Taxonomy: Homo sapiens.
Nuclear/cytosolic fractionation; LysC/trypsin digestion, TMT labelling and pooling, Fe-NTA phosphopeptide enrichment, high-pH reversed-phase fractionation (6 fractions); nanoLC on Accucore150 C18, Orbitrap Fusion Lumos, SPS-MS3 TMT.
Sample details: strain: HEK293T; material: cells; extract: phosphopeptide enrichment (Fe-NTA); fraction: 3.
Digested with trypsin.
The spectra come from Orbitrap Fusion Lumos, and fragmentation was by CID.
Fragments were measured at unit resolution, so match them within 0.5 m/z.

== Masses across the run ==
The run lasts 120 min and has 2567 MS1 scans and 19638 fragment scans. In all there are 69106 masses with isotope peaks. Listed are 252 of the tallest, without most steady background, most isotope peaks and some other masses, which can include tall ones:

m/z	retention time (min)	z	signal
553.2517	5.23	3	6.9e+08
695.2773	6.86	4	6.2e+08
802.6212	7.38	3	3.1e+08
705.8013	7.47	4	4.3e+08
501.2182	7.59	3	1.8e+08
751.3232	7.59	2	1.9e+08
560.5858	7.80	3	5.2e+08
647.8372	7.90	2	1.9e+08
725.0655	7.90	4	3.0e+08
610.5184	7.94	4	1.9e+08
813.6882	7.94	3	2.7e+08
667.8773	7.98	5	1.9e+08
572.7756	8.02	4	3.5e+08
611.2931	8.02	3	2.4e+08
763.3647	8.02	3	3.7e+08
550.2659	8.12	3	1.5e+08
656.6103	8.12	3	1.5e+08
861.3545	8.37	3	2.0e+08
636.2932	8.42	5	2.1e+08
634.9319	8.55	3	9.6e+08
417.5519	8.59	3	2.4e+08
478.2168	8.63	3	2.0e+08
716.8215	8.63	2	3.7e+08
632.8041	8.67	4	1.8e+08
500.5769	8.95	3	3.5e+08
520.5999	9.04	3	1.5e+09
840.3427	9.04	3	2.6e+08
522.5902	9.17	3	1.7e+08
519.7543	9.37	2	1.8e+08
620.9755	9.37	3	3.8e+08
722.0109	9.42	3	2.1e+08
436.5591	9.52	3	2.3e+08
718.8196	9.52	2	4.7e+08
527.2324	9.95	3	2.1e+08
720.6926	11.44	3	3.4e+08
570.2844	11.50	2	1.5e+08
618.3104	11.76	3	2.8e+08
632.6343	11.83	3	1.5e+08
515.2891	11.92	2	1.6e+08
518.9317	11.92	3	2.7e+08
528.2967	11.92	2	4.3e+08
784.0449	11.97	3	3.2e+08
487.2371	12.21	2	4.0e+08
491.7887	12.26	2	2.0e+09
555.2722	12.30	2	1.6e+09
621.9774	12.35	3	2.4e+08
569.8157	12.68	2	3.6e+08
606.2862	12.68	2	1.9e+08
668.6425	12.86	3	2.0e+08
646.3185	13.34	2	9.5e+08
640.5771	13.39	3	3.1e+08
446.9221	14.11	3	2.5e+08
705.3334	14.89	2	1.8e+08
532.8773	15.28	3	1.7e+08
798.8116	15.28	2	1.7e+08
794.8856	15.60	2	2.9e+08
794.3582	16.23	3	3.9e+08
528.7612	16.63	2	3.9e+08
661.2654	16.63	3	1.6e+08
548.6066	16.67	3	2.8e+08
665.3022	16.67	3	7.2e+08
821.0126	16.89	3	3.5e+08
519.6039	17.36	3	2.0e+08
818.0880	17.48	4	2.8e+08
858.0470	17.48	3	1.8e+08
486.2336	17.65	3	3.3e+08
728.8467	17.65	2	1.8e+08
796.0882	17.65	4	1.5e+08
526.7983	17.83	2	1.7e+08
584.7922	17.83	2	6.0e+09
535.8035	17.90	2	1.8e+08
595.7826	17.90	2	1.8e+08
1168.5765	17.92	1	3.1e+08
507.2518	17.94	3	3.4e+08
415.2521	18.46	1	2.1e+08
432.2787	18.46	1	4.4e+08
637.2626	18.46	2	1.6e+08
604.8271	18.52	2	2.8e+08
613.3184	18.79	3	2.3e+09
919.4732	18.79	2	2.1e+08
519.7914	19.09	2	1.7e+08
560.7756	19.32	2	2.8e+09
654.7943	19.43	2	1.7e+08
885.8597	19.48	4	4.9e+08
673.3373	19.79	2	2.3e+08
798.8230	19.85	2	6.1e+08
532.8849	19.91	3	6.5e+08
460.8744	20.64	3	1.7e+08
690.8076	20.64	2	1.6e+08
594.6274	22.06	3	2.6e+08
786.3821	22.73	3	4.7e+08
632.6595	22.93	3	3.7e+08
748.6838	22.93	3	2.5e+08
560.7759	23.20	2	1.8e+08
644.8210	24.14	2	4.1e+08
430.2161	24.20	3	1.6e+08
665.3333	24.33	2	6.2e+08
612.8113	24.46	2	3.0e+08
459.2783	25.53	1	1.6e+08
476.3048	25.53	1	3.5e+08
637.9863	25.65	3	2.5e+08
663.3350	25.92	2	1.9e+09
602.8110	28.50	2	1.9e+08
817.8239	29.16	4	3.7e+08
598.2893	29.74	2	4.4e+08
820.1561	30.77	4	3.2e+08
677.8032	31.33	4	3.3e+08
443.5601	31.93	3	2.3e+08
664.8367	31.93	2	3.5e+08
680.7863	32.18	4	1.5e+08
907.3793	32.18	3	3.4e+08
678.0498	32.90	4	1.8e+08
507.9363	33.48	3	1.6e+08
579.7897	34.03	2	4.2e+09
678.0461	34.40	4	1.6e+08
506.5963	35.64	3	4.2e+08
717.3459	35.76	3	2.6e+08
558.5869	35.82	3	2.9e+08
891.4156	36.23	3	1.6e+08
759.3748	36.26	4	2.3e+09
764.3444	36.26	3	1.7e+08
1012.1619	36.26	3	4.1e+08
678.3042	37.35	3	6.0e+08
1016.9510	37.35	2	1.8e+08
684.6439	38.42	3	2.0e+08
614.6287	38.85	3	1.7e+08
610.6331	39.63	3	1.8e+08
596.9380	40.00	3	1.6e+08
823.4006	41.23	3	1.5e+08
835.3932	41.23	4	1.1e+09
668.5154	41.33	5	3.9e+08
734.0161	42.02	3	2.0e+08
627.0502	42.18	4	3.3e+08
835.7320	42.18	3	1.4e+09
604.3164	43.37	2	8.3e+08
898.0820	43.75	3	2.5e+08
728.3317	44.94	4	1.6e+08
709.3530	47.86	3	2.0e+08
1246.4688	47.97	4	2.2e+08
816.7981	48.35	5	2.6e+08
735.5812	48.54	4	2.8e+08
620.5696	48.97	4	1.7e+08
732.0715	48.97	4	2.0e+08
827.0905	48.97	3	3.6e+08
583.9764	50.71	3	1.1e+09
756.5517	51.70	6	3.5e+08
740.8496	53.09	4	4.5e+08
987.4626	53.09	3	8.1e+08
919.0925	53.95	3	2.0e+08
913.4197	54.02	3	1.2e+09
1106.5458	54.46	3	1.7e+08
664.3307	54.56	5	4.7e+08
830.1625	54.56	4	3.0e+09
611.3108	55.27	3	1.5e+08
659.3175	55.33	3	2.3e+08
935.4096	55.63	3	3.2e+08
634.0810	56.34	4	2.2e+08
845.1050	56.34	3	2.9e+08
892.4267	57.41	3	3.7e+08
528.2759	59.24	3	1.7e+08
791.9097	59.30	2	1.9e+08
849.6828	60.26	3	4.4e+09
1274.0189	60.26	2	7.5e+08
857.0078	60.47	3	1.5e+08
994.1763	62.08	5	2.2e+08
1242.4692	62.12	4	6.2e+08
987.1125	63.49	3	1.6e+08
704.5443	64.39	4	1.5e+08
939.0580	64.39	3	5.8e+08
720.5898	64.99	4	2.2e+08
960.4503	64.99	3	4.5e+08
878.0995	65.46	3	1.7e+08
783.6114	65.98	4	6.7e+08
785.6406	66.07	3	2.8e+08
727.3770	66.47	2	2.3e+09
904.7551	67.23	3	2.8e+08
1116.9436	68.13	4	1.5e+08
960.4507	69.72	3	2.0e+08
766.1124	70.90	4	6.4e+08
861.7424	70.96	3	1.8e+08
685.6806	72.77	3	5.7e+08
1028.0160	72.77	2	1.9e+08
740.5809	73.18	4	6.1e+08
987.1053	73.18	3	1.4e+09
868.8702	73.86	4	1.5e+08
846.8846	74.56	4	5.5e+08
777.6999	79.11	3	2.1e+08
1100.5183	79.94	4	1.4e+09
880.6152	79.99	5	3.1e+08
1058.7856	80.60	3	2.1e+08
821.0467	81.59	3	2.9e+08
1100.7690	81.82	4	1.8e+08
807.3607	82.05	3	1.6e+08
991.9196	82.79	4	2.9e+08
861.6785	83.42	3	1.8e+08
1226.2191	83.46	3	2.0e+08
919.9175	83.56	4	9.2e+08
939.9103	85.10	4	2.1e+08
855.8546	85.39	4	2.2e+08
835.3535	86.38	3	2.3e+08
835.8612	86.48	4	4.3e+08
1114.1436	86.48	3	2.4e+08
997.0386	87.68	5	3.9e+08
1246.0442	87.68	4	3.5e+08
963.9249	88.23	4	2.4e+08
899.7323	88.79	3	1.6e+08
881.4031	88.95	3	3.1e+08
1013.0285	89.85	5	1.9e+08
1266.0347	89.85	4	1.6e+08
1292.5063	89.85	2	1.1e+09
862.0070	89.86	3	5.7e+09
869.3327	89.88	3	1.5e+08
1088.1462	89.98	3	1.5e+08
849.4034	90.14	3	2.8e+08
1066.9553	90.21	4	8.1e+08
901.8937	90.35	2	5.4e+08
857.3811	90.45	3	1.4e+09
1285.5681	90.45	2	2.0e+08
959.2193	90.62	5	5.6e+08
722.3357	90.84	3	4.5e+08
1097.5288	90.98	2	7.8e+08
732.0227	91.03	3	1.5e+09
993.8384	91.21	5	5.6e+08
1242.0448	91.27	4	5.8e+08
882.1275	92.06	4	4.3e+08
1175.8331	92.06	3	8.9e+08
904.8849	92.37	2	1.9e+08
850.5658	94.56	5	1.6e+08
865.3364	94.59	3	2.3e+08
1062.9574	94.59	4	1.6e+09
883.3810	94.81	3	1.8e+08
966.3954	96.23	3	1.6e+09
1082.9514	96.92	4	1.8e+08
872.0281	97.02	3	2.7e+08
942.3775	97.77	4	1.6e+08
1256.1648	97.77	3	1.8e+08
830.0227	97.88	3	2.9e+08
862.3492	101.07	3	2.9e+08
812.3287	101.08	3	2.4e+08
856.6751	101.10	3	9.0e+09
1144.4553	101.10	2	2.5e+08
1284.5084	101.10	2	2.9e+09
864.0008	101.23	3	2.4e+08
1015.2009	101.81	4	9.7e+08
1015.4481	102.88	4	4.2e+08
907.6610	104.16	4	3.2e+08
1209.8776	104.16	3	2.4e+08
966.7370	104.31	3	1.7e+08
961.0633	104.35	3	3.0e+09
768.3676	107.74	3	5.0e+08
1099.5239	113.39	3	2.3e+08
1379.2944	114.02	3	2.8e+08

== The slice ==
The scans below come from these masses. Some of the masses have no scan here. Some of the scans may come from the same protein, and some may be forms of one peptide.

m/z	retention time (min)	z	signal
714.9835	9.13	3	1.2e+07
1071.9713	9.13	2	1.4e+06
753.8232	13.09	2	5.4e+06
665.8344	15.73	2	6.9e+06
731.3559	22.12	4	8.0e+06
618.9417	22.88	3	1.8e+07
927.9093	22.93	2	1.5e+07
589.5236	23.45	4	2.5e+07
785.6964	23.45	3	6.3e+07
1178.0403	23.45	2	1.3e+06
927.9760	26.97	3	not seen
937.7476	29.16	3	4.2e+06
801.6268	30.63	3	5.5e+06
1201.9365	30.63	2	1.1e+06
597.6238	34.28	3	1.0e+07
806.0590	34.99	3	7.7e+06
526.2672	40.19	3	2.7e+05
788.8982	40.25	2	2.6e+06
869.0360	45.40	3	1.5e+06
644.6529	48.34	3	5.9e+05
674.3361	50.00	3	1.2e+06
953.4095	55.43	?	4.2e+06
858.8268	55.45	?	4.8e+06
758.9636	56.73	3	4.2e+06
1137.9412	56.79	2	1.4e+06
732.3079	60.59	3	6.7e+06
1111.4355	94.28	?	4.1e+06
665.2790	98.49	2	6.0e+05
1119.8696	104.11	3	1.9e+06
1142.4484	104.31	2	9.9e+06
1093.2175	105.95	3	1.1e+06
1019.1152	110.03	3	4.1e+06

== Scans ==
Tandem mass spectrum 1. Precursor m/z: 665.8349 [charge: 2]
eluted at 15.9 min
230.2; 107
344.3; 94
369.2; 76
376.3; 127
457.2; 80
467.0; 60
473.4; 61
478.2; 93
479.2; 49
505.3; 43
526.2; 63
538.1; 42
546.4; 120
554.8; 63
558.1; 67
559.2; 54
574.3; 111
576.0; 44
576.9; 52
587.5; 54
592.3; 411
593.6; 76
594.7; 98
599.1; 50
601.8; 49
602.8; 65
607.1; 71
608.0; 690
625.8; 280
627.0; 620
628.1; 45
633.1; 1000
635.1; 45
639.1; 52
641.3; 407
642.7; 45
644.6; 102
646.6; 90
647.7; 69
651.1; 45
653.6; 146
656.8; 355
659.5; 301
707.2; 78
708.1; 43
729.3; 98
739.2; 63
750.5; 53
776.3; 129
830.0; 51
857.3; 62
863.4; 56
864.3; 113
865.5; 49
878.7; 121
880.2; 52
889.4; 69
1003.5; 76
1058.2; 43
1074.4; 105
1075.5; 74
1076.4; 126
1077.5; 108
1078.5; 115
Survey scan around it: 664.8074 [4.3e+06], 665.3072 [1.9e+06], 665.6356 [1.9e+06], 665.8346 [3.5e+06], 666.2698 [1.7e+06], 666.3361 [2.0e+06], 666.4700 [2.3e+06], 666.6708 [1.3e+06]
Candidate peptides:
- [TMT6plex]-NLS[Phospho]DSEK[TMT6plex] - almost certain
Fragment ions:
344.3 → b1
376.3 → y1
457.2 → b2
505.3 → y2
526.2 → b3-H3PO4
574.3 → y3-H2O
592.3 → y3
641.3 → b4-H3PO4
656.8 → parent-H2O 2+
739.2 → b4
776.3 → y5-H3PO4
889.4 → y6-H3PO4

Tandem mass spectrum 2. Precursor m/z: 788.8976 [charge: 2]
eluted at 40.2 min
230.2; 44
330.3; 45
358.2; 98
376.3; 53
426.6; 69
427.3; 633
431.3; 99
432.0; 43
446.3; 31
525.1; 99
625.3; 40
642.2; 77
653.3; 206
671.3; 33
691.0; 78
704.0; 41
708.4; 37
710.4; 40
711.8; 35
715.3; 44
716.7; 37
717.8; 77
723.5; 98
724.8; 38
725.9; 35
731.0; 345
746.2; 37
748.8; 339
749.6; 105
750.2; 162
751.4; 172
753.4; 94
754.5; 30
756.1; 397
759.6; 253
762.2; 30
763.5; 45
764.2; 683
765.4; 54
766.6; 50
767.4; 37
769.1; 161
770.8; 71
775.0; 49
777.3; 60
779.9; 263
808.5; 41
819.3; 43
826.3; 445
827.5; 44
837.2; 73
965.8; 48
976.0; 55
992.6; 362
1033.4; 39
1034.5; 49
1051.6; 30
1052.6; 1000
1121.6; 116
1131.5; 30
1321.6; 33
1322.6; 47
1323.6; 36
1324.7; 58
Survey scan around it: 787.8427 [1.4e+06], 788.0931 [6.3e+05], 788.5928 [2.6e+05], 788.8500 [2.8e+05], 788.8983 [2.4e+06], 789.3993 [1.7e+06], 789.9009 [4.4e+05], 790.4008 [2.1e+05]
Candidate peptides:
- [TMT6plex]-QS[Phospho]PEPSPVTLGR - almost certain
Fragment ions:
330.3 → a1
358.2 → b1
427.3 → b2-H3PO4
446.3 → y4
525.1 → b2
625.3 → y6-NH3
642.2 → y6
653.3 → b4-H3PO4
750.2 → b5-H3PO4
751.4 → b4
779.9 → parent-H2O 2+
808.5 → y8-H2O
826.3 → y8
827.5 → y8 M+1
837.2 → b6-H3PO4
1033.4 → b8-H3PO4
1034.5 → y10-H2O
1052.6 → y10
1121.6 → y11-H3PO4
1131.5 → b8

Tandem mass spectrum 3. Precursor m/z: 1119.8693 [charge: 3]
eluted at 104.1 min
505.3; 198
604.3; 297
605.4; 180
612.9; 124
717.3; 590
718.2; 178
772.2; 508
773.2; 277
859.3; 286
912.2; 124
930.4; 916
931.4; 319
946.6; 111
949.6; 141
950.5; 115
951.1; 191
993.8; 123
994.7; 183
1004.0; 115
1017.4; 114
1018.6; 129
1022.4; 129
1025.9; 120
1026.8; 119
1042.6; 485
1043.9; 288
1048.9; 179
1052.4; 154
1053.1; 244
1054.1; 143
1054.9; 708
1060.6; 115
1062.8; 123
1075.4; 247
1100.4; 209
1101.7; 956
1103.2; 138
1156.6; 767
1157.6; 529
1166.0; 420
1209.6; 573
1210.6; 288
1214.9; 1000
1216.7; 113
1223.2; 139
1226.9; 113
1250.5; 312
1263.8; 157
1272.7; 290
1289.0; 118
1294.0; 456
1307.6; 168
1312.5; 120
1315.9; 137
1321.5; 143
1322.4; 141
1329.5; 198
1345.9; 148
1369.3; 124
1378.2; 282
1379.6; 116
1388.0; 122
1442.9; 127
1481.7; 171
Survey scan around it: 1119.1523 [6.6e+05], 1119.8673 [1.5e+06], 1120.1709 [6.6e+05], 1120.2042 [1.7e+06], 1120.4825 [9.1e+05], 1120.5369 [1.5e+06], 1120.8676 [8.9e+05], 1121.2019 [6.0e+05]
Candidate peptides:
- [TMT6plex]-LENSVSAPEPDIS[Phospho]EEELS[Phospho]PEVIVEK[TMT6plex] - almost certain
Fragment ions:
505.3 → y2
604.3 → y3
612.9 → y9-H3PO4 2+
717.3 → y4
718.2 → y4 M+1
772.2 → b5
773.2 → b5 M+1
859.3 → b6
930.4 → b7
931.4 → b7 M+1
946.6 → y14-H3PO4 2+
1004.0 → y15-H3PO4 2+
1018.6 → b16 2+
1025.9 → b17-H3PO4 2+
1042.6 → y7
1053.1 → y15 2+
1075.4 → b17 2+
1101.7 → y16 2+
1156.6 → b9
1157.6 → b9 M+1
1166.0 → y17 2+
1209.6 → y8
1210.6 → y8 M+1
1214.9 → y18 2+
1250.5 → y19 2+
1294.0 → y20 2+
1321.5 → b21 2+
1442.9 → b24-H3PO4 2+
1481.7 → b12

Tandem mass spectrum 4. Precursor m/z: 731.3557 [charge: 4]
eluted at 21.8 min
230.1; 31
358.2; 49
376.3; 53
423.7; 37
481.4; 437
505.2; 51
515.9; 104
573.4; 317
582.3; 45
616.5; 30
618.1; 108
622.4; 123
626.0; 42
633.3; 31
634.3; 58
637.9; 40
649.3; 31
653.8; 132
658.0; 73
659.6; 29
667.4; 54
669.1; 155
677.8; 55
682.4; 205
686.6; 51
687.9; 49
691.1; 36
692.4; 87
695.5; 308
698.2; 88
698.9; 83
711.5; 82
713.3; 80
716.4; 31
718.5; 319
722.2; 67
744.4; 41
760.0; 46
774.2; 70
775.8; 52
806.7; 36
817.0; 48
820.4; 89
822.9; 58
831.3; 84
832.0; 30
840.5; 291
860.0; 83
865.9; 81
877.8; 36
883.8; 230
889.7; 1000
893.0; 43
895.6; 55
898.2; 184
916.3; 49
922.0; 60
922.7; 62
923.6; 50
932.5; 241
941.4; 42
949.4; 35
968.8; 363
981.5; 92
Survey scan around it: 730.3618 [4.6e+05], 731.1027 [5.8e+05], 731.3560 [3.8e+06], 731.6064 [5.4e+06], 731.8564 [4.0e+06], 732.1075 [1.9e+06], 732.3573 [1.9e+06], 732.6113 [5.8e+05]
Candidate peptides:
- [TMT6plex]-QK[TMT6plex]MDS[Phospho]DEDEK[TMT6plex]EGEEEK[TMT6plex] - almost certain
Fragment ions:
376.3 → y1
481.4 → b4 2+
505.2 → y2
515.9 → b5-H3PO4 2+
573.4 → b6-H3PO4 2+
622.4 → b6 2+
634.3 → y3
637.9 → b7-H3PO4 2+
653.8 → y7 2+
695.5 → b8-H3PO4 2+
718.5 → y8 2+
744.4 → b8 2+
760.0 → b9-H3PO4 2+
820.4 → y5
840.5 → y10 2+
898.2 → y11 2+
932.5 → y6-NH3 or y12-H3PO4 2+
949.4 → y6
981.5 → y12 2+

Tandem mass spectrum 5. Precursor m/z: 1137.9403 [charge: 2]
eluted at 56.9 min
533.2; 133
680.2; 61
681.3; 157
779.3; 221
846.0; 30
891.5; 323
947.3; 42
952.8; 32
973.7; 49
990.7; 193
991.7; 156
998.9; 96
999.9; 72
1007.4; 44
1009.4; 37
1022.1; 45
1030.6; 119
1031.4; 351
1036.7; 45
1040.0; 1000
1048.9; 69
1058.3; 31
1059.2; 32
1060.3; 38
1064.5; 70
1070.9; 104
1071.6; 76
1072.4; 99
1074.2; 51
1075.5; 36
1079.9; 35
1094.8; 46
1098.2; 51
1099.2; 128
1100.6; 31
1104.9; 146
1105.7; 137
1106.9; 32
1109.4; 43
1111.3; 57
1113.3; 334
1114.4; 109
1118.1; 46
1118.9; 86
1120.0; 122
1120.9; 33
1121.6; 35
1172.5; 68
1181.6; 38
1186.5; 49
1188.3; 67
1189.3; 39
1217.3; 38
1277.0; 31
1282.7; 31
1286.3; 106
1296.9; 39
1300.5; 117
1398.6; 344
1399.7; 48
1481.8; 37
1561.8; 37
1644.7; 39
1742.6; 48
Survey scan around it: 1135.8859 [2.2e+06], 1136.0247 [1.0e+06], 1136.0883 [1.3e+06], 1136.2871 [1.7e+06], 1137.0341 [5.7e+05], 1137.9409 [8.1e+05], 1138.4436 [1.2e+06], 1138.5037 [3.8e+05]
Candidate peptides:
- [TMT6plex]-S[Phospho]ANNT[Phospho]PENS[Phospho]PNFPNFR - highly likely
Fragment ions:
533.2 → y4
680.2 → y5
779.3 → b5-H3PO4
891.5 → y7
1075.5 → a7
1172.5 → y9
1217.3 → b8
1286.3 → b9-H3PO4
1300.5 → y11-H3PO4
1398.6 → y11
1399.7 → y11 M+1
1644.7 → b12-H3PO4
1742.6 → b12

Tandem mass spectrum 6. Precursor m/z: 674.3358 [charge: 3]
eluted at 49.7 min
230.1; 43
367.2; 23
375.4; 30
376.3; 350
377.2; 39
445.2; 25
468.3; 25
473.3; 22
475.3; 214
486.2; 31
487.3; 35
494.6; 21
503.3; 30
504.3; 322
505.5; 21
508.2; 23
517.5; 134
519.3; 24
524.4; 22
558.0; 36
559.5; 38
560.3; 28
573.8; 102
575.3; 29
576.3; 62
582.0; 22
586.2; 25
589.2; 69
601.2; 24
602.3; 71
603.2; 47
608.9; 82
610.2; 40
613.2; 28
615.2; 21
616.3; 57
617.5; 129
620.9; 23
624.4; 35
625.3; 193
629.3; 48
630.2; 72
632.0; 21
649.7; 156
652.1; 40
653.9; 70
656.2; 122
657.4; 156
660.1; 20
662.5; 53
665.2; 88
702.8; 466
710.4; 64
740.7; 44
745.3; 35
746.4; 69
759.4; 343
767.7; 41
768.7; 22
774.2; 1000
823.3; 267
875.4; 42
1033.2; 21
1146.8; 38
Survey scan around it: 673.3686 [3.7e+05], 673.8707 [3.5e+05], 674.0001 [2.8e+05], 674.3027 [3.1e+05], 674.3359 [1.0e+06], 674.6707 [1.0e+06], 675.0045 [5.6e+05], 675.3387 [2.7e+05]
Candidate peptides:
- [TMT6plex]-HPAS[Phospho]DSEIEELQK[TMT6plex] - about even
- [TMT6plex]-HPASDS[Phospho]EIEELQK[TMT6plex] - about even
Same sequence; the site is what is uncertain.
Fragment ions under the best match:
367.2 → b1
376.3 → y1
377.2 → y1 M+1
468.3 → b7-H3PO4 2+
487.3 → y2-NH3
504.3 → y2
505.5 → y2 M+1
517.5 → b7 2+
559.5 → y7 2+
573.8 → b8 2+
589.2 → b9-H3PO4 2+
617.5 → y3
653.9 → b10-H3PO4 2+
702.8 → b10 2+
710.4 → b11-H3PO4 2+
746.4 → y4
759.4 → b11 2+
774.2 → b12-H3PO4 2+
823.3 → b12 2+
875.4 → y5

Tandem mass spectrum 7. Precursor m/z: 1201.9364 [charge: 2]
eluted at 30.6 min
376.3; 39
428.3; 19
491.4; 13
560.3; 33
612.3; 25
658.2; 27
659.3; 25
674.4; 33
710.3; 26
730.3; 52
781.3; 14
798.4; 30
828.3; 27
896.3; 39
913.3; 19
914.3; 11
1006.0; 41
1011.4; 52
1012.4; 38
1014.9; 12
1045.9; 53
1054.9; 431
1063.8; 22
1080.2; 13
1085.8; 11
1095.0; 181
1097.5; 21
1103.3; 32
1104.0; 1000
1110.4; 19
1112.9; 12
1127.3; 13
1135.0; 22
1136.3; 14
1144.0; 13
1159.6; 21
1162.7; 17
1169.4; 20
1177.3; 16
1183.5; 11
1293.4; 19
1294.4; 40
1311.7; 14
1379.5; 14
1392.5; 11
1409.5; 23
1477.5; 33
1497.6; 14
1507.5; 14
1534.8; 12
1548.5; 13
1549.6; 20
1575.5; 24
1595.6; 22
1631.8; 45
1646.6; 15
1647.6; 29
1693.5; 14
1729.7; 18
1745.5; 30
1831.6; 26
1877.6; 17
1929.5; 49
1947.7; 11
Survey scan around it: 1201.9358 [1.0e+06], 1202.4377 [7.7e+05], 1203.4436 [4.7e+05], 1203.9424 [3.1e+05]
Candidate peptides:
- [TMT6plex]-VVS[Phospho]DADDS[Phospho]DS[Phospho]DAVS[Phospho]DK[TMT6plex] - almost certain
Fragment ions:
376.3 → y1
428.3 → b2
560.3 → y3-H3PO4
612.3 → b4-H3PO4
658.2 → y3
710.3 → b4
730.3 → y5-H3PO4
781.3 → b5
798.4 → b6-H3PO4
828.3 → y5
896.3 → b6
913.3 → b7-H3PO4
914.3 → b7-H3PO4 M+1
1011.4 → b7
1012.4 → y7-H3PO4
1110.4 → y7
1293.4 → b9
1294.4 → y9-H3PO4
1409.5 → y10-H3PO4
1477.5 → b11-H3PO4
1548.5 → b12-H3PO4
1575.5 → b11
1595.6 → y12-H3PO4
1647.6 → b13-H3PO4
1745.5 → b13
1877.6 → y14-H3PO4
1929.5 → b15-H3PO4

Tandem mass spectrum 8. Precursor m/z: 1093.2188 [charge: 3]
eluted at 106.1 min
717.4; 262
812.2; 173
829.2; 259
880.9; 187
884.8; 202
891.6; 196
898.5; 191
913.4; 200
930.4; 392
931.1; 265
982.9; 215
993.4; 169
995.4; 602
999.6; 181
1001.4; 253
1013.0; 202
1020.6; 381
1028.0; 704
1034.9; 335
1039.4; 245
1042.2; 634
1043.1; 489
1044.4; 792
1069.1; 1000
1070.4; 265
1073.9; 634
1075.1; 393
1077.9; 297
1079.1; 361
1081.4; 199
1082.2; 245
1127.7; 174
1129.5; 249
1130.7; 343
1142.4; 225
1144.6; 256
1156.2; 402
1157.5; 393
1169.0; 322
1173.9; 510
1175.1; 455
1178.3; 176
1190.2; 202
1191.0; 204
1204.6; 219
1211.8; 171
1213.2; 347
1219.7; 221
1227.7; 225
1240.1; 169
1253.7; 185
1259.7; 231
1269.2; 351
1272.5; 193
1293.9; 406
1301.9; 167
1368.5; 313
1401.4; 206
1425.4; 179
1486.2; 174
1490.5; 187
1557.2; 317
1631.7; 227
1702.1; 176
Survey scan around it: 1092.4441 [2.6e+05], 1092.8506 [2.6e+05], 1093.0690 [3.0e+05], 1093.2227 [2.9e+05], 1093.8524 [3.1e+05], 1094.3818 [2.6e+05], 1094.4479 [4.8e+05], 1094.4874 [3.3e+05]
Candidate peptides:
- [TMT6plex]-LENSVSAPEPDISEEELS[Phospho]PEVIVEK[TMT6plex] - less likely
- [TMT6plex]-LENSVSAPEPDIS[Phospho]EEELSPEVIVEK[TMT6plex] - less likely
- [TMT6plex]-VPSPYVRTPVVES[Phospho]ARPNSTSSREAEPR - less likely
Fragment ions under the best match:
717.4 → y4
913.4 → b7-NH3
930.4 → b7
1013.0 → y15 2+
1034.9 → b17 2+
1042.2 → y7
1043.1 → y7 M+1
1204.6 → y20-H3PO4 2+
1253.7 → y20 2+ or b10
1368.5 → b11

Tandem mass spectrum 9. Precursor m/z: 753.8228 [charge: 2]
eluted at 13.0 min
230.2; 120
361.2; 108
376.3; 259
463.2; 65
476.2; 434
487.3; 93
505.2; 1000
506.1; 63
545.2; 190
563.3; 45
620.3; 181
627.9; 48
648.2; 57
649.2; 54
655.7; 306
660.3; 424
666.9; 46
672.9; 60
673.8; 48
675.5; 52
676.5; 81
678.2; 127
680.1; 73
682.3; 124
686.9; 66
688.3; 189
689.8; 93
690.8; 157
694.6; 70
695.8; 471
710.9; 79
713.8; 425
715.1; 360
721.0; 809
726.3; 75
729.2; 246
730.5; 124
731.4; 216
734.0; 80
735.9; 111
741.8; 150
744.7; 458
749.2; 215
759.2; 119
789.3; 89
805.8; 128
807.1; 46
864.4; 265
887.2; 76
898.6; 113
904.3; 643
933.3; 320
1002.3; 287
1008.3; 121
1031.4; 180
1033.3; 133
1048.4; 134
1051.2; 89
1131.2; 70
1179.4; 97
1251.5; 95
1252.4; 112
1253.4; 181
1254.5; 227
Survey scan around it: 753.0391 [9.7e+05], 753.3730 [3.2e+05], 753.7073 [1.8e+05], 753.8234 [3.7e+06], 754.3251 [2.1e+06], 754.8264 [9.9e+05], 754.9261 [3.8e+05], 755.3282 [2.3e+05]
Candidate peptides:
- [TMT6plex]-MDS[Phospho]DEDEK[TMT6plex] - almost certain
Fragment ions:
361.2 → b1
376.3 → y1
476.2 → b2
487.3 → y2-H2O
505.2 → y2
506.1 → y2 M+1
545.2 → b3-H3PO4
620.3 → y3
660.3 → b4-H3PO4
731.4 → y4-H2O
744.7 → parent-H2O 2+
749.2 → y4
789.3 → b5-H3PO4
864.4 → y5
887.2 → b5
904.3 → b6-H3PO4
933.3 → y6-H3PO4
1002.3 → b6
1031.4 → y6
1033.3 → b7-H3PO4
1048.4 → y7-H3PO4
1131.2 → b7

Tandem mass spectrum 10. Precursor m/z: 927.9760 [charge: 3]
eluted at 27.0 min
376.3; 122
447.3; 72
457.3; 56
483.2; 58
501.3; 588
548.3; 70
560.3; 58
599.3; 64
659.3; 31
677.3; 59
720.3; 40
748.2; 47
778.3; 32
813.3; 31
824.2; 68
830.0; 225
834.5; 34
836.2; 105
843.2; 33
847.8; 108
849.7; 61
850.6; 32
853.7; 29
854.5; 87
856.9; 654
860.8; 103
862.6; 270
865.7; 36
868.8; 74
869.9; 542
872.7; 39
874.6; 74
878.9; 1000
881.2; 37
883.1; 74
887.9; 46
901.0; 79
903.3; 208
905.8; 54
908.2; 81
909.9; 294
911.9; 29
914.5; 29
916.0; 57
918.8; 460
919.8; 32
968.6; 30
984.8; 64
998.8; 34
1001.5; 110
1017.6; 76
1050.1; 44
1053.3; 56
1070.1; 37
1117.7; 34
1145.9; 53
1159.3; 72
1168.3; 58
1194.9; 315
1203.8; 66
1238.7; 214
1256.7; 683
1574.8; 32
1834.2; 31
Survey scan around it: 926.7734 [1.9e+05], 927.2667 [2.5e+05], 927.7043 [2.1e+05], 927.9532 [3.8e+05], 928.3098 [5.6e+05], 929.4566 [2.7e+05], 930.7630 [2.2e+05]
Candidate peptides: unassigned

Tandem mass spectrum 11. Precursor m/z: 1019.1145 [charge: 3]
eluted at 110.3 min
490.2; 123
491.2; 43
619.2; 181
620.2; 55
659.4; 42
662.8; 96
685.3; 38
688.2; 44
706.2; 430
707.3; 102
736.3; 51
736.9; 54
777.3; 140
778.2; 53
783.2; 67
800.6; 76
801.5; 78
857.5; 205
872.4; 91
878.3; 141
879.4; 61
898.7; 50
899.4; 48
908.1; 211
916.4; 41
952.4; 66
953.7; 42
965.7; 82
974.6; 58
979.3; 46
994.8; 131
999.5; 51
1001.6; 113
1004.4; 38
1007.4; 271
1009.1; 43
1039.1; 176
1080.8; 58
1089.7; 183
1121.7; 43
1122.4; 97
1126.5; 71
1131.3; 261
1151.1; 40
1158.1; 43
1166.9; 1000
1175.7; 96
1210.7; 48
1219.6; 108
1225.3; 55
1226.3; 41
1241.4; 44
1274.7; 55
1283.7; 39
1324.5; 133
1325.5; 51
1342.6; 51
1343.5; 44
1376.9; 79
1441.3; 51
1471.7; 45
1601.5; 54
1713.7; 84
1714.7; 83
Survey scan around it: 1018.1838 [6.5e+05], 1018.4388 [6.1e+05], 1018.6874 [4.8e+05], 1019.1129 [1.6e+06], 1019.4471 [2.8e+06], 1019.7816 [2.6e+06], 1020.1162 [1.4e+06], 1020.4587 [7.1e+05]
Candidate peptides:
- [TMT6plex]-AADS[Phospho]EPESEVFEITDFTTASEWER - highly likely
- [TMT6plex]-AADSEPES[Phospho]EVFEITDFTTASEWER - less likely
Same sequence; the site is what is uncertain.
Fragment ions under the best match:
490.2 → y3
491.2 → y3 M+1
619.2 → y4
620.2 → y4 M+1
662.8 → b10 2+ or y11-H2O 2+
685.3 → b5-H3PO4
688.2 → y5-H2O
706.2 → y5
707.3 → y5 M+1
777.3 → y6
778.2 → y6 M+1
783.2 → b5
857.5 → b13 2+ or y14-H2O 2+
878.3 → y7
879.4 → y7 M+1
908.1 → b14 2+
965.7 → b15 2+
979.3 → y8
1039.1 → b16 2+
1089.7 → b17 2+
1166.9 → b19-H2O 2+ or b19-NH3 2+
1175.7 → b19 2+
1225.3 → b9
1226.3 → b9 M+1
1241.4 → y10
1274.7 → b21-H2O 2+
1283.7 → b21 2+
1324.5 → b10
1471.7 → b11
1713.7 → b13
1714.7 → b13 M+1

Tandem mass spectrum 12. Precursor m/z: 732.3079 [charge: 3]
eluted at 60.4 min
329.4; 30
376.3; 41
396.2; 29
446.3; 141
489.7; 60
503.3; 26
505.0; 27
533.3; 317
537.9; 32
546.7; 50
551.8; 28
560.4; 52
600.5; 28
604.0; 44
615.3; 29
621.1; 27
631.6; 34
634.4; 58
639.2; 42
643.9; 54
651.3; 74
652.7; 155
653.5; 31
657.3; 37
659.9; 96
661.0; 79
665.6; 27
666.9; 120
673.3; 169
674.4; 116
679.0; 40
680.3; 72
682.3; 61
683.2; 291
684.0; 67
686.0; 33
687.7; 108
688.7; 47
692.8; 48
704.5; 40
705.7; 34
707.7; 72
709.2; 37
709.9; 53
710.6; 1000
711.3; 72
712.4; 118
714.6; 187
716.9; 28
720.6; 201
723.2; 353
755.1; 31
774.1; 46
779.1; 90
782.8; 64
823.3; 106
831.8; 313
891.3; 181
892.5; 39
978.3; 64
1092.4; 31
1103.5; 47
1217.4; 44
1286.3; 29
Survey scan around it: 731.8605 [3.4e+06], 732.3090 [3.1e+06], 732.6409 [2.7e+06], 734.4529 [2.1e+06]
Relative to scan 5, this peptide measures about 79.96 Da lighter. The peaks in common include scan 5's b8, y4, y5 and y7. Moved by the same mass: scan 5's y9 to 1092.4.
Candidate peptides:
- [TMT6plex]-S[Phospho]ANNT[Phospho]PENSPNFPNFR - highly likely
Fragment ions:
446.3 → y7 2+
489.7 → y8 2+
533.3 → y4
546.7 → y9 2+
560.4 → b8-H3PO4 2+
652.7 → b9 2+ or b10-H3PO4 2+
659.9 → y11 2+
680.3 → y5
709.2 → b11-H3PO4 2+
779.1 → b5-H3PO4
782.8 → b12-H3PO4 2+
831.8 → b12 2+
891.3 → y7
892.5 → y7 M+1
978.3 → y8
1092.4 → y9
1103.5 → b7
1217.4 → b8
1286.3 → b9-H2O

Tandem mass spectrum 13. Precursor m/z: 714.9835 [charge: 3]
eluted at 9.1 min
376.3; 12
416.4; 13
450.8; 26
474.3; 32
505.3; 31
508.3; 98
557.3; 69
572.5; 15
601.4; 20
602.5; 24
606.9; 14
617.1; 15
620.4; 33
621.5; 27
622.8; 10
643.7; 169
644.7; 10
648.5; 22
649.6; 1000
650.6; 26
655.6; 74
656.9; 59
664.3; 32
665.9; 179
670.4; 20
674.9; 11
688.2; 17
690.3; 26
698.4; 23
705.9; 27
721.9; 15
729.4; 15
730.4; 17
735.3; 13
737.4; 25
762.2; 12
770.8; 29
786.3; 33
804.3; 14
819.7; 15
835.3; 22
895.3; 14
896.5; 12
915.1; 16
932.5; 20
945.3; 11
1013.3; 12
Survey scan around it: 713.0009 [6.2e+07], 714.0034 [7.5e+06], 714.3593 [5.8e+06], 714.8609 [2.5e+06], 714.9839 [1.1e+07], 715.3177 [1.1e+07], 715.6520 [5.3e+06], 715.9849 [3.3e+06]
Candidate peptides:
- [TMT6plex]-EDK[TMT6plex]S[Phospho]DQS[Phospho]DDEK[TMT6plex] - almost certain
Fragment ions:
450.8 → b4-H3PO4 2+
474.3 → b2
505.3 → y2
508.3 → b5-H3PO4 2+
602.5 → y3-H2O
620.4 → y3
656.9 → y8 2+
770.8 → b9-H3PO4 2+
786.3 → y9-H3PO4 2+

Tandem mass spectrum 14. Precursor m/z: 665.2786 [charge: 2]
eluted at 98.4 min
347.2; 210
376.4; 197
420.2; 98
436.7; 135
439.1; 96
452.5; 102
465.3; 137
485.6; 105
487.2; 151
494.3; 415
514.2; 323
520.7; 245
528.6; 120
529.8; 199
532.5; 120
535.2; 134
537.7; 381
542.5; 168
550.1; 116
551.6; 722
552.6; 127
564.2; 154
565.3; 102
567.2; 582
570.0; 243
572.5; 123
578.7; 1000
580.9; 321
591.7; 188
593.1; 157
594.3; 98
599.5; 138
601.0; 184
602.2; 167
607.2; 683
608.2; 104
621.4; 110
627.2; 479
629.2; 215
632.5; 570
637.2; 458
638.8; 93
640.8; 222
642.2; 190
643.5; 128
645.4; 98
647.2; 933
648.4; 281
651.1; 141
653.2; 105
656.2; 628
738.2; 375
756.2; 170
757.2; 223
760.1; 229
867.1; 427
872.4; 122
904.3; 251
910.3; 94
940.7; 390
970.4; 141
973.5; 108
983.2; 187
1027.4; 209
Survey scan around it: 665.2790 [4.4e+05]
Candidate peptides:
- [Acetyl]-MEGPLS[Phospho]VFGDR - almost certain
Fragment ions:
347.2 → y3
439.1 → b4-H2O
494.3 → y4
514.2 → y9 2+
570.0 → b5
578.7 → y10 2+
593.1 → y5
656.2 → parent-H2O 2+
738.2 → b7-H3PO4
760.1 → y6
872.4 → y8-H3PO4
970.4 → y8
983.2 → b8
1027.4 → y9

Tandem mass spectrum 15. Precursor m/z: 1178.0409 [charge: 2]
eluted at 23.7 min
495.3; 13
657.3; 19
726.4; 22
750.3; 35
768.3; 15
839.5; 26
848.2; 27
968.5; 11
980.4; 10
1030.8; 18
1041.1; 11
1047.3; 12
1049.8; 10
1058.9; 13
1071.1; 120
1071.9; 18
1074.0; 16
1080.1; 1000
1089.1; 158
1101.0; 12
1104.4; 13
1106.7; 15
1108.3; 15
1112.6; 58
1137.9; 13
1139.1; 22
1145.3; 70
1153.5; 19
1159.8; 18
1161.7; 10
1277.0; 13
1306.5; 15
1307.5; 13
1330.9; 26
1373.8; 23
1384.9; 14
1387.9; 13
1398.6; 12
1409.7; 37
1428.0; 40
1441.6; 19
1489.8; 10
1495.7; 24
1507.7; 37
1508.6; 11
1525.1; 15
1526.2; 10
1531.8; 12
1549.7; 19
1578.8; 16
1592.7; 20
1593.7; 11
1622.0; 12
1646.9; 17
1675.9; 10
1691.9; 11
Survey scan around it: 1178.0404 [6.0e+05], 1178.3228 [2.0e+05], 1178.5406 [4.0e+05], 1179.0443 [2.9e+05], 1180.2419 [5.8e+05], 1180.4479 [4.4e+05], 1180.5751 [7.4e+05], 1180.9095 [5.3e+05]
Candidate peptides:
- [TMT6plex]-HQAS[Phospho]DS[Phospho]ENEELPK[TMT6plex]PR - almost certain
Fragment ions:
726.4 → y4
750.3 → b5-H3PO4
839.5 → y5
848.2 → b5
1409.7 → y10-H3PO4
1507.7 → y10
1508.6 → y10 M+1

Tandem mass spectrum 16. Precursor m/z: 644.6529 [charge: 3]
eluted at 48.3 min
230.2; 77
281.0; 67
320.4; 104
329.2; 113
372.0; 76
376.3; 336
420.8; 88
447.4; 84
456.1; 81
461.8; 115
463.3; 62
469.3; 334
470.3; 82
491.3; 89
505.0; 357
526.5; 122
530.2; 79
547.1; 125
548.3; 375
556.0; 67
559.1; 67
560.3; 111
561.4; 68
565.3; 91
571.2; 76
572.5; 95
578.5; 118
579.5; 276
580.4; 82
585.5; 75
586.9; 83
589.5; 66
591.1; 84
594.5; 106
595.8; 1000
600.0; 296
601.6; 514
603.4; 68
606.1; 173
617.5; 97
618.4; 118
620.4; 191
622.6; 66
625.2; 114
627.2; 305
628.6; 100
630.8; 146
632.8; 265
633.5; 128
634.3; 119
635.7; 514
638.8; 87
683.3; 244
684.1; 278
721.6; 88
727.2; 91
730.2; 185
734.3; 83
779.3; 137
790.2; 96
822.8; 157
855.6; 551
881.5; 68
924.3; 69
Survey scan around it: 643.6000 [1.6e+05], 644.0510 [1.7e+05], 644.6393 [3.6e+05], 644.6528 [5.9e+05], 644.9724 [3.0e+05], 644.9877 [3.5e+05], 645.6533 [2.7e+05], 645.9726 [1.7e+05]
Candidate peptides:
- [TMT6plex]-RT[Phospho]PEEEFSVGDK[TMT6plex] - highly likely
Fragment ions:
376.3 → y1
461.8 → b5 2+
469.3 → b2-H3PO4
470.3 → b2-H3PO4 M+1
491.3 → y2
526.5 → b6 2+
548.3 → y3
594.5 → b8-H3PO4 2+
600.0 → b7 2+
638.8 → parent-H2O 3+
683.3 → y10 2+
721.6 → b10 2+
730.2 → b11-H3PO4 2+
734.3 → y5
881.5 → y6

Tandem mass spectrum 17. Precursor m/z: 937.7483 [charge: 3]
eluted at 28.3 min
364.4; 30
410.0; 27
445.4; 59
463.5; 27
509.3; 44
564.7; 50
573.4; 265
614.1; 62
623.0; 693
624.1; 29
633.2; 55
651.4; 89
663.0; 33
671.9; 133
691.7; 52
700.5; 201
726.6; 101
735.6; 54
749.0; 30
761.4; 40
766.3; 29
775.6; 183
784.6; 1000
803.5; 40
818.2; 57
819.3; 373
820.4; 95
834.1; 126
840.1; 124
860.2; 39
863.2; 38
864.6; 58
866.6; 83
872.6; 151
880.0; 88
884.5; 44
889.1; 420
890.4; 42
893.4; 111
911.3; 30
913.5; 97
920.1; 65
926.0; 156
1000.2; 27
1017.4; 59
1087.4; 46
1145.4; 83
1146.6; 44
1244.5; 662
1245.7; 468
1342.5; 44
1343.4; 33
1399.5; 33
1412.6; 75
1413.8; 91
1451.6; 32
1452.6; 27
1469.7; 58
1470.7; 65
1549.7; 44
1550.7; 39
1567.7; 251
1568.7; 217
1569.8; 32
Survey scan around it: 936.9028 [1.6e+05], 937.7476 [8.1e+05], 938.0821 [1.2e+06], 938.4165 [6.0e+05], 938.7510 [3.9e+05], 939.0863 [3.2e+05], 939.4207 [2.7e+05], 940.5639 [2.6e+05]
Candidate peptides:
- [TMT6plex]-QENC[Carbamidomethyl]GAQQVPAGPGTST[Phospho]PPSS[Phospho]PVR - about even
- [TMT6plex]-QENC[Carbamidomethyl]GAQQVPAGPGTS[Phospho]TPPSS[Phospho]PVR - less likely
- [TMT6plex]-QENC[Carbamidomethyl]GAQQVPAGPGTST[Phospho]PPS[Phospho]SPVR - less likely
- [TMT6plex]-QENC[Carbamidomethyl]GAQQVPAGPGTS[Phospho]TPPS[Phospho]SPVR - less likely
Same sequence; the site is what is uncertain.
Fragment ions under the best match:
573.4 → b8 2+ or a3
623.0 → y12-H3PO4 2+ or b9 2+
651.4 → y13-H3PO4 2+
671.9 → y12 2+
700.5 → y13 2+
726.6 → b12-H2O 2+ or y14-H2O 2+
761.4 → b4
784.6 → y15 2+
803.5 → b14-H2O 2+
818.2 → b5
819.3 → y7
820.4 → y7 M+1
834.1 → y16 2+
889.1 → y17-H2O 2+
1017.4 → b7
1087.4 → y9
1145.4 → b8
1146.6 → b8 M+1
1244.5 → b9
1245.7 → b9 M+1
1342.5 → y12
1343.4 → y12 M+1
1399.5 → y13
1412.6 → b11
1567.7 → y15

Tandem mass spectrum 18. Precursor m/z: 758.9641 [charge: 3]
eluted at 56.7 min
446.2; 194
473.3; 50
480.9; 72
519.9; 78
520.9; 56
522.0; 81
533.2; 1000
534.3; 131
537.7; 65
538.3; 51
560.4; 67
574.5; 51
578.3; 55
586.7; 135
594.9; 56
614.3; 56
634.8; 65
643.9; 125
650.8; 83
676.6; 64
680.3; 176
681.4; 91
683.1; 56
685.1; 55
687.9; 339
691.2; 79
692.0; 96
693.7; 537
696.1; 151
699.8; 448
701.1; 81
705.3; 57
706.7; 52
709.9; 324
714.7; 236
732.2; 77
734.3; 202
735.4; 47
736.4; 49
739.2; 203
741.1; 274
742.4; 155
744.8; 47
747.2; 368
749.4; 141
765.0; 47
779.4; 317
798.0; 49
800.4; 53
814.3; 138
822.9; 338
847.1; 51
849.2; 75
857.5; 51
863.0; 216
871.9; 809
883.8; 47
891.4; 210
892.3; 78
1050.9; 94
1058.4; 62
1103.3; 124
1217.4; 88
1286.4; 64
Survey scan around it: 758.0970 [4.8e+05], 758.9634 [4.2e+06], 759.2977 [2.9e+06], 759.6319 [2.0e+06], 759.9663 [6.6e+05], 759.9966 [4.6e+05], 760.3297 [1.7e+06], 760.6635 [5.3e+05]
The same neutral mass as scan 5, at another charge and at about the same time. Shared peaks include that scan's b8, y4, y5 and y7.
Candidate peptides:
- [TMT6plex]-S[Phospho]ANNT[Phospho]PENS[Phospho]PNFPNFR - highly likely
Fragment ions:
446.2 → y7 2+
533.2 → y4
534.3 → y4 M+1
537.7 → y9-H3PO4 2+
586.7 → y9 2+
643.9 → b9-H3PO4 2+
650.8 → y11-H3PO4 2+
680.3 → y5
681.4 → y5 M+1
696.1 → b4
699.8 → y11 2+
732.2 → b10-H2O 2+
741.1 → b10 2+ or y12-H3PO4 2+
749.4 → b11-H3PO4 2+
822.9 → b12-H3PO4 2+
849.2 → a5
863.0 → b12-H2O 2+
871.9 → b12 2+
891.4 → y7
892.3 → y7 M+1
1050.9 → b15 2+
1058.4 → y8
1103.3 → b7
1217.4 → b8
1286.4 → b9-H3PO4

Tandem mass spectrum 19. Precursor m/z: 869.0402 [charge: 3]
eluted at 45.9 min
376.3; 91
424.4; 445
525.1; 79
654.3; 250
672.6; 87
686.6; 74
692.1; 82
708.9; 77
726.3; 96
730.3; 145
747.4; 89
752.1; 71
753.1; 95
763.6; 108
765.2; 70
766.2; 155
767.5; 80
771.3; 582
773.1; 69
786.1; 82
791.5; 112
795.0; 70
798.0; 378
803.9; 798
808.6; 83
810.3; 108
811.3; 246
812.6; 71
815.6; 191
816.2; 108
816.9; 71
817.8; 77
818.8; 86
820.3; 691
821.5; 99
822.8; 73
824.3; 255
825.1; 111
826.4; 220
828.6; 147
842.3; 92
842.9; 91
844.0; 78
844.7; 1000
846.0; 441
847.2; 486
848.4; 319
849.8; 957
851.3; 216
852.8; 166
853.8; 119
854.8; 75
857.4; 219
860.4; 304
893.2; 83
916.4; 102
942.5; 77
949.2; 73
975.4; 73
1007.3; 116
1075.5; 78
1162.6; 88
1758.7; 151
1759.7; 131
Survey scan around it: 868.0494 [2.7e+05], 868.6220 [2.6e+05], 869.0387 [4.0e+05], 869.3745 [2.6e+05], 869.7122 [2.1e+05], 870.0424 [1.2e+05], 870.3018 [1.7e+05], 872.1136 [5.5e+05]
Candidate peptides:
- [TMT6plex]-QQS[Phospho]VPAASSYDSPMPPSM[Oxidation]EDR - about even
- [TMT6plex]-QQSVPAAS[Phospho]SYDSPMPPSM[Oxidation]EDR - less likely
- [TMT6plex]-QQSVPAASS[Phospho]YDSPMPPSM[Oxidation]EDR - less likely
- [TMT6plex]-QQSVPAASSYDS[Phospho]PMPPSM[Oxidation]EDR - less likely
Same sequence; the site is what is uncertain.
Fragment ions under the best match:
424.4 → y7 2+
654.3 → b4-H3PO4
752.1 → b4
765.2 → b13-H3PO4 2+
766.2 → b12 2+
847.2 → y7
1162.6 → y10
1758.7 → b14
1759.7 → b14 M+1

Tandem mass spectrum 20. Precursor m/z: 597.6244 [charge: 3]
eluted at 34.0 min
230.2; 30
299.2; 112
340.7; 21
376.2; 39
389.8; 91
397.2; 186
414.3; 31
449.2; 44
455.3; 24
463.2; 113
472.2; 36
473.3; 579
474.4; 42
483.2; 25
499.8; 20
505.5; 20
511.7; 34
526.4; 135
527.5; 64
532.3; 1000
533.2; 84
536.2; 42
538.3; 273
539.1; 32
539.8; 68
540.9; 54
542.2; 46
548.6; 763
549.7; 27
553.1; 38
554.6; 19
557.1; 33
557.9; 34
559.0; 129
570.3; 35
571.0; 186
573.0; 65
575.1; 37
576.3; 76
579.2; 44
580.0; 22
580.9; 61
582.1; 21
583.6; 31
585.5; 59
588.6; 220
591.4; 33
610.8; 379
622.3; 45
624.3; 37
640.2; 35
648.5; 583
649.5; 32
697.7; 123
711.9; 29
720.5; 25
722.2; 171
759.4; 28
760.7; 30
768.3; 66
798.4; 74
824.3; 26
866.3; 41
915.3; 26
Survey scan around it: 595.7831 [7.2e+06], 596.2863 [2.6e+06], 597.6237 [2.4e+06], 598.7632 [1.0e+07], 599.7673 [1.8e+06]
Candidate peptides:
- [TMT6plex]-S[Phospho]PQRFPES[Phospho]PK[TMT6plex] - almost certain
Fragment ions:
340.7 → b4-H3PO4 2+
376.2 → y1
389.8 → b4 2+
397.2 → b1
414.3 → b5-H3PO4 2+
463.2 → b5 2+ or b6-H3PO4 2+
473.3 → y2
474.4 → y2 M+1
610.8 → b8-H3PO4 2+
697.7 → y9 2+
866.3 → y5

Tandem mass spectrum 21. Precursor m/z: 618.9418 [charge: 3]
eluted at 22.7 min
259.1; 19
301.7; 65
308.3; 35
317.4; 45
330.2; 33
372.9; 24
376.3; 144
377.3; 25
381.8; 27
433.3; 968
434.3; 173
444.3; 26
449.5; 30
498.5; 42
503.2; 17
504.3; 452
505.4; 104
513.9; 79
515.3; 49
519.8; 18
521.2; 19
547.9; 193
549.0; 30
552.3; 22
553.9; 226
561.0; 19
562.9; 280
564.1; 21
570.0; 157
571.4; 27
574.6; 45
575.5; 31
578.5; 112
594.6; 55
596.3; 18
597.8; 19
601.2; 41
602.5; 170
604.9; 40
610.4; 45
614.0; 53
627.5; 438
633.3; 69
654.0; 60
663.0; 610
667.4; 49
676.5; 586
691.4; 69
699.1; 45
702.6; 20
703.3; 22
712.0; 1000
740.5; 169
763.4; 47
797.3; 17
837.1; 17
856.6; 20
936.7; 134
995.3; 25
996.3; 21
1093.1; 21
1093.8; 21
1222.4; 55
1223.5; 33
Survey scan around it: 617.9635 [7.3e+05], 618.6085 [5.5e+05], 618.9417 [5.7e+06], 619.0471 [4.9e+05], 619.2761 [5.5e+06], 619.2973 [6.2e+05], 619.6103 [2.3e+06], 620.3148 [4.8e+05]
Candidate peptides:
- [TMT6plex]-TIAS[Phospho]DS[Phospho]EEEAGK[TMT6plex] - almost certain
Fragment ions:
317.4 → y4 2+
376.3 → y1
377.3 → y1 M+1
381.8 → y5 2+
433.3 → y2
434.3 → y2 M+1
444.3 → b2
504.3 → y3
505.4 → y3 M+1
515.3 → b3
562.9 → b8-H3PO4 2+
578.5 → y8-H2O 2+
627.5 → b9-H3PO4 2+
633.3 → y4
663.0 → b10-H3PO4 2+
667.4 → b9-H2O 2+
676.5 → b9 2+
691.4 → b11-H3PO4 2+
712.0 → b10 2+
740.5 → b11 2+
1222.4 → b8
1223.5 → b8 M+1

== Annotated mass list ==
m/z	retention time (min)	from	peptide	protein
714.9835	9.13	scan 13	[TMT6plex]-EDK[TMT6plex]S[Phospho]DQS[Phospho]DDEK[TMT6plex]	LEO1
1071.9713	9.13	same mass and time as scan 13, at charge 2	[TMT6plex]-EDK[TMT6plex]S[Phospho]DQS[Phospho]DDEK[TMT6plex]	LEO1
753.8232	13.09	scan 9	[TMT6plex]-MDS[Phospho]DEDEK[TMT6plex]	IWS1
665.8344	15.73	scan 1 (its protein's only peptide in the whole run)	[TMT6plex]-NLS[Phospho]DSEK[TMT6plex]	TFAM (rests on one peptide)
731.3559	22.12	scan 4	[TMT6plex]-QK[TMT6plex]MDS[Phospho]DEDEK[TMT6plex]EGEEEK[TMT6plex]	IWS1
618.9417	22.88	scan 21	[TMT6plex]-TIAS[Phospho]DS[Phospho]EEEAGK[TMT6plex]	IWS1
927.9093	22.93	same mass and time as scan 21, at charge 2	[TMT6plex]-TIAS[Phospho]DS[Phospho]EEEAGK[TMT6plex]	IWS1
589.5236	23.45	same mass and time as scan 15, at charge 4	[TMT6plex]-HQAS[Phospho]DS[Phospho]ENEELPK[TMT6plex]PR	IWS1
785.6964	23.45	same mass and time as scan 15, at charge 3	[TMT6plex]-HQAS[Phospho]DS[Phospho]ENEELPK[TMT6plex]PR	IWS1
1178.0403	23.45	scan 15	[TMT6plex]-HQAS[Phospho]DS[Phospho]ENEELPK[TMT6plex]PR	IWS1
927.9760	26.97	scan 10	unknown	-
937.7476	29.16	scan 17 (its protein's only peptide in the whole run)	[TMT6plex]-QENC[Carbamidomethyl]GAQQVPAGPGTST[Phospho]PPSS[Phospho]PVR (site uncertain)	DUS3L (rests on one peptide)
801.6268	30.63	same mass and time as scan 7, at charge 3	[TMT6plex]-VVS[Phospho]DADDS[Phospho]DS[Phospho]DAVS[Phospho]DK[TMT6plex]	IWS1
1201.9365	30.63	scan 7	[TMT6plex]-VVS[Phospho]DADDS[Phospho]DS[Phospho]DAVS[Phospho]DK[TMT6plex]	IWS1
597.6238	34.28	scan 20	[TMT6plex]-S[Phospho]PQRFPES[Phospho]PK[TMT6plex]	ANKRD11
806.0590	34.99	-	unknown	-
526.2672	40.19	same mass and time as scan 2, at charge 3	[TMT6plex]-QS[Phospho]PEPSPVTLGR	BAZ1A
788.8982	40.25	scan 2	[TMT6plex]-QS[Phospho]PEPSPVTLGR	BAZ1A
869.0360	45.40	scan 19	[TMT6plex]-QQS[Phospho]VPAASSYDSPMPPSM[Oxidation]EDR (only a guess)	ANKRD11, if the peptide is right
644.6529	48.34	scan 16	[TMT6plex]-RT[Phospho]PEEEFSVGDK[TMT6plex]	ANKRD11
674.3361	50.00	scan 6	[TMT6plex]-HPAS[Phospho]DSEIEELQK[TMT6plex] (site uncertain)	IWS1
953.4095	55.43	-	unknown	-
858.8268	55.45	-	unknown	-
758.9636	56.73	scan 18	[TMT6plex]-S[Phospho]ANNT[Phospho]PENS[Phospho]PNFPNFR	BAZ1A
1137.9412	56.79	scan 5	[TMT6plex]-S[Phospho]ANNT[Phospho]PENS[Phospho]PNFPNFR	BAZ1A
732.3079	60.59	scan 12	[TMT6plex]-S[Phospho]ANNT[Phospho]PENSPNFPNFR	BAZ1A
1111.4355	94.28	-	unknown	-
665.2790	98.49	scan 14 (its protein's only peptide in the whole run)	[Acetyl]-MEGPLS[Phospho]VFGDR	TCP1 (rests on one peptide)
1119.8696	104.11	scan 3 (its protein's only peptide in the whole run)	[TMT6plex]-LENSVSAPEPDIS[Phospho]EEELS[Phospho]PEVIVEK[TMT6plex]	ZNF184 (rests on one peptide)
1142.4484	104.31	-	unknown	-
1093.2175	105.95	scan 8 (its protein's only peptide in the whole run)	[TMT6plex]-LENSVSAPEPDISEEELS[Phospho]PEVIVEK[TMT6plex] (only a guess)	ZNF184, if the peptide is right (rests on one peptide)
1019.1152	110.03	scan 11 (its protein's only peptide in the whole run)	[TMT6plex]-AADS[Phospho]EPESEVFEITDFTTASEWER (site uncertain)	RAB3GAP1 (rests on one peptide)

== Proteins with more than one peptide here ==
- Scans 2, 5, 12 and 18: 2 peptides of Bromodomain adjacent to zinc finger domain protein 1A (BAZ1A, Q9NRL2). These scans cover residues 1363-1378 and 1412-1423 of its 1556 residues.
- Scans 4, 6, 7, 9, 15 and 21: 6 peptides of Protein IWS1 homolog (IWS1, Q96ST2). These scans cover residues 154-166, 232-246, 373-388, 413-428 and 435-446 of its 819 residues.
- Scans 16 and 20: 2 peptides of Ankyrin repeat domain-containing protein 11 (ANKRD11, Q6UB99). These scans cover residues 1797-1808 and 1983-1992 of its 2663 residues. Scan 19 may belong here too.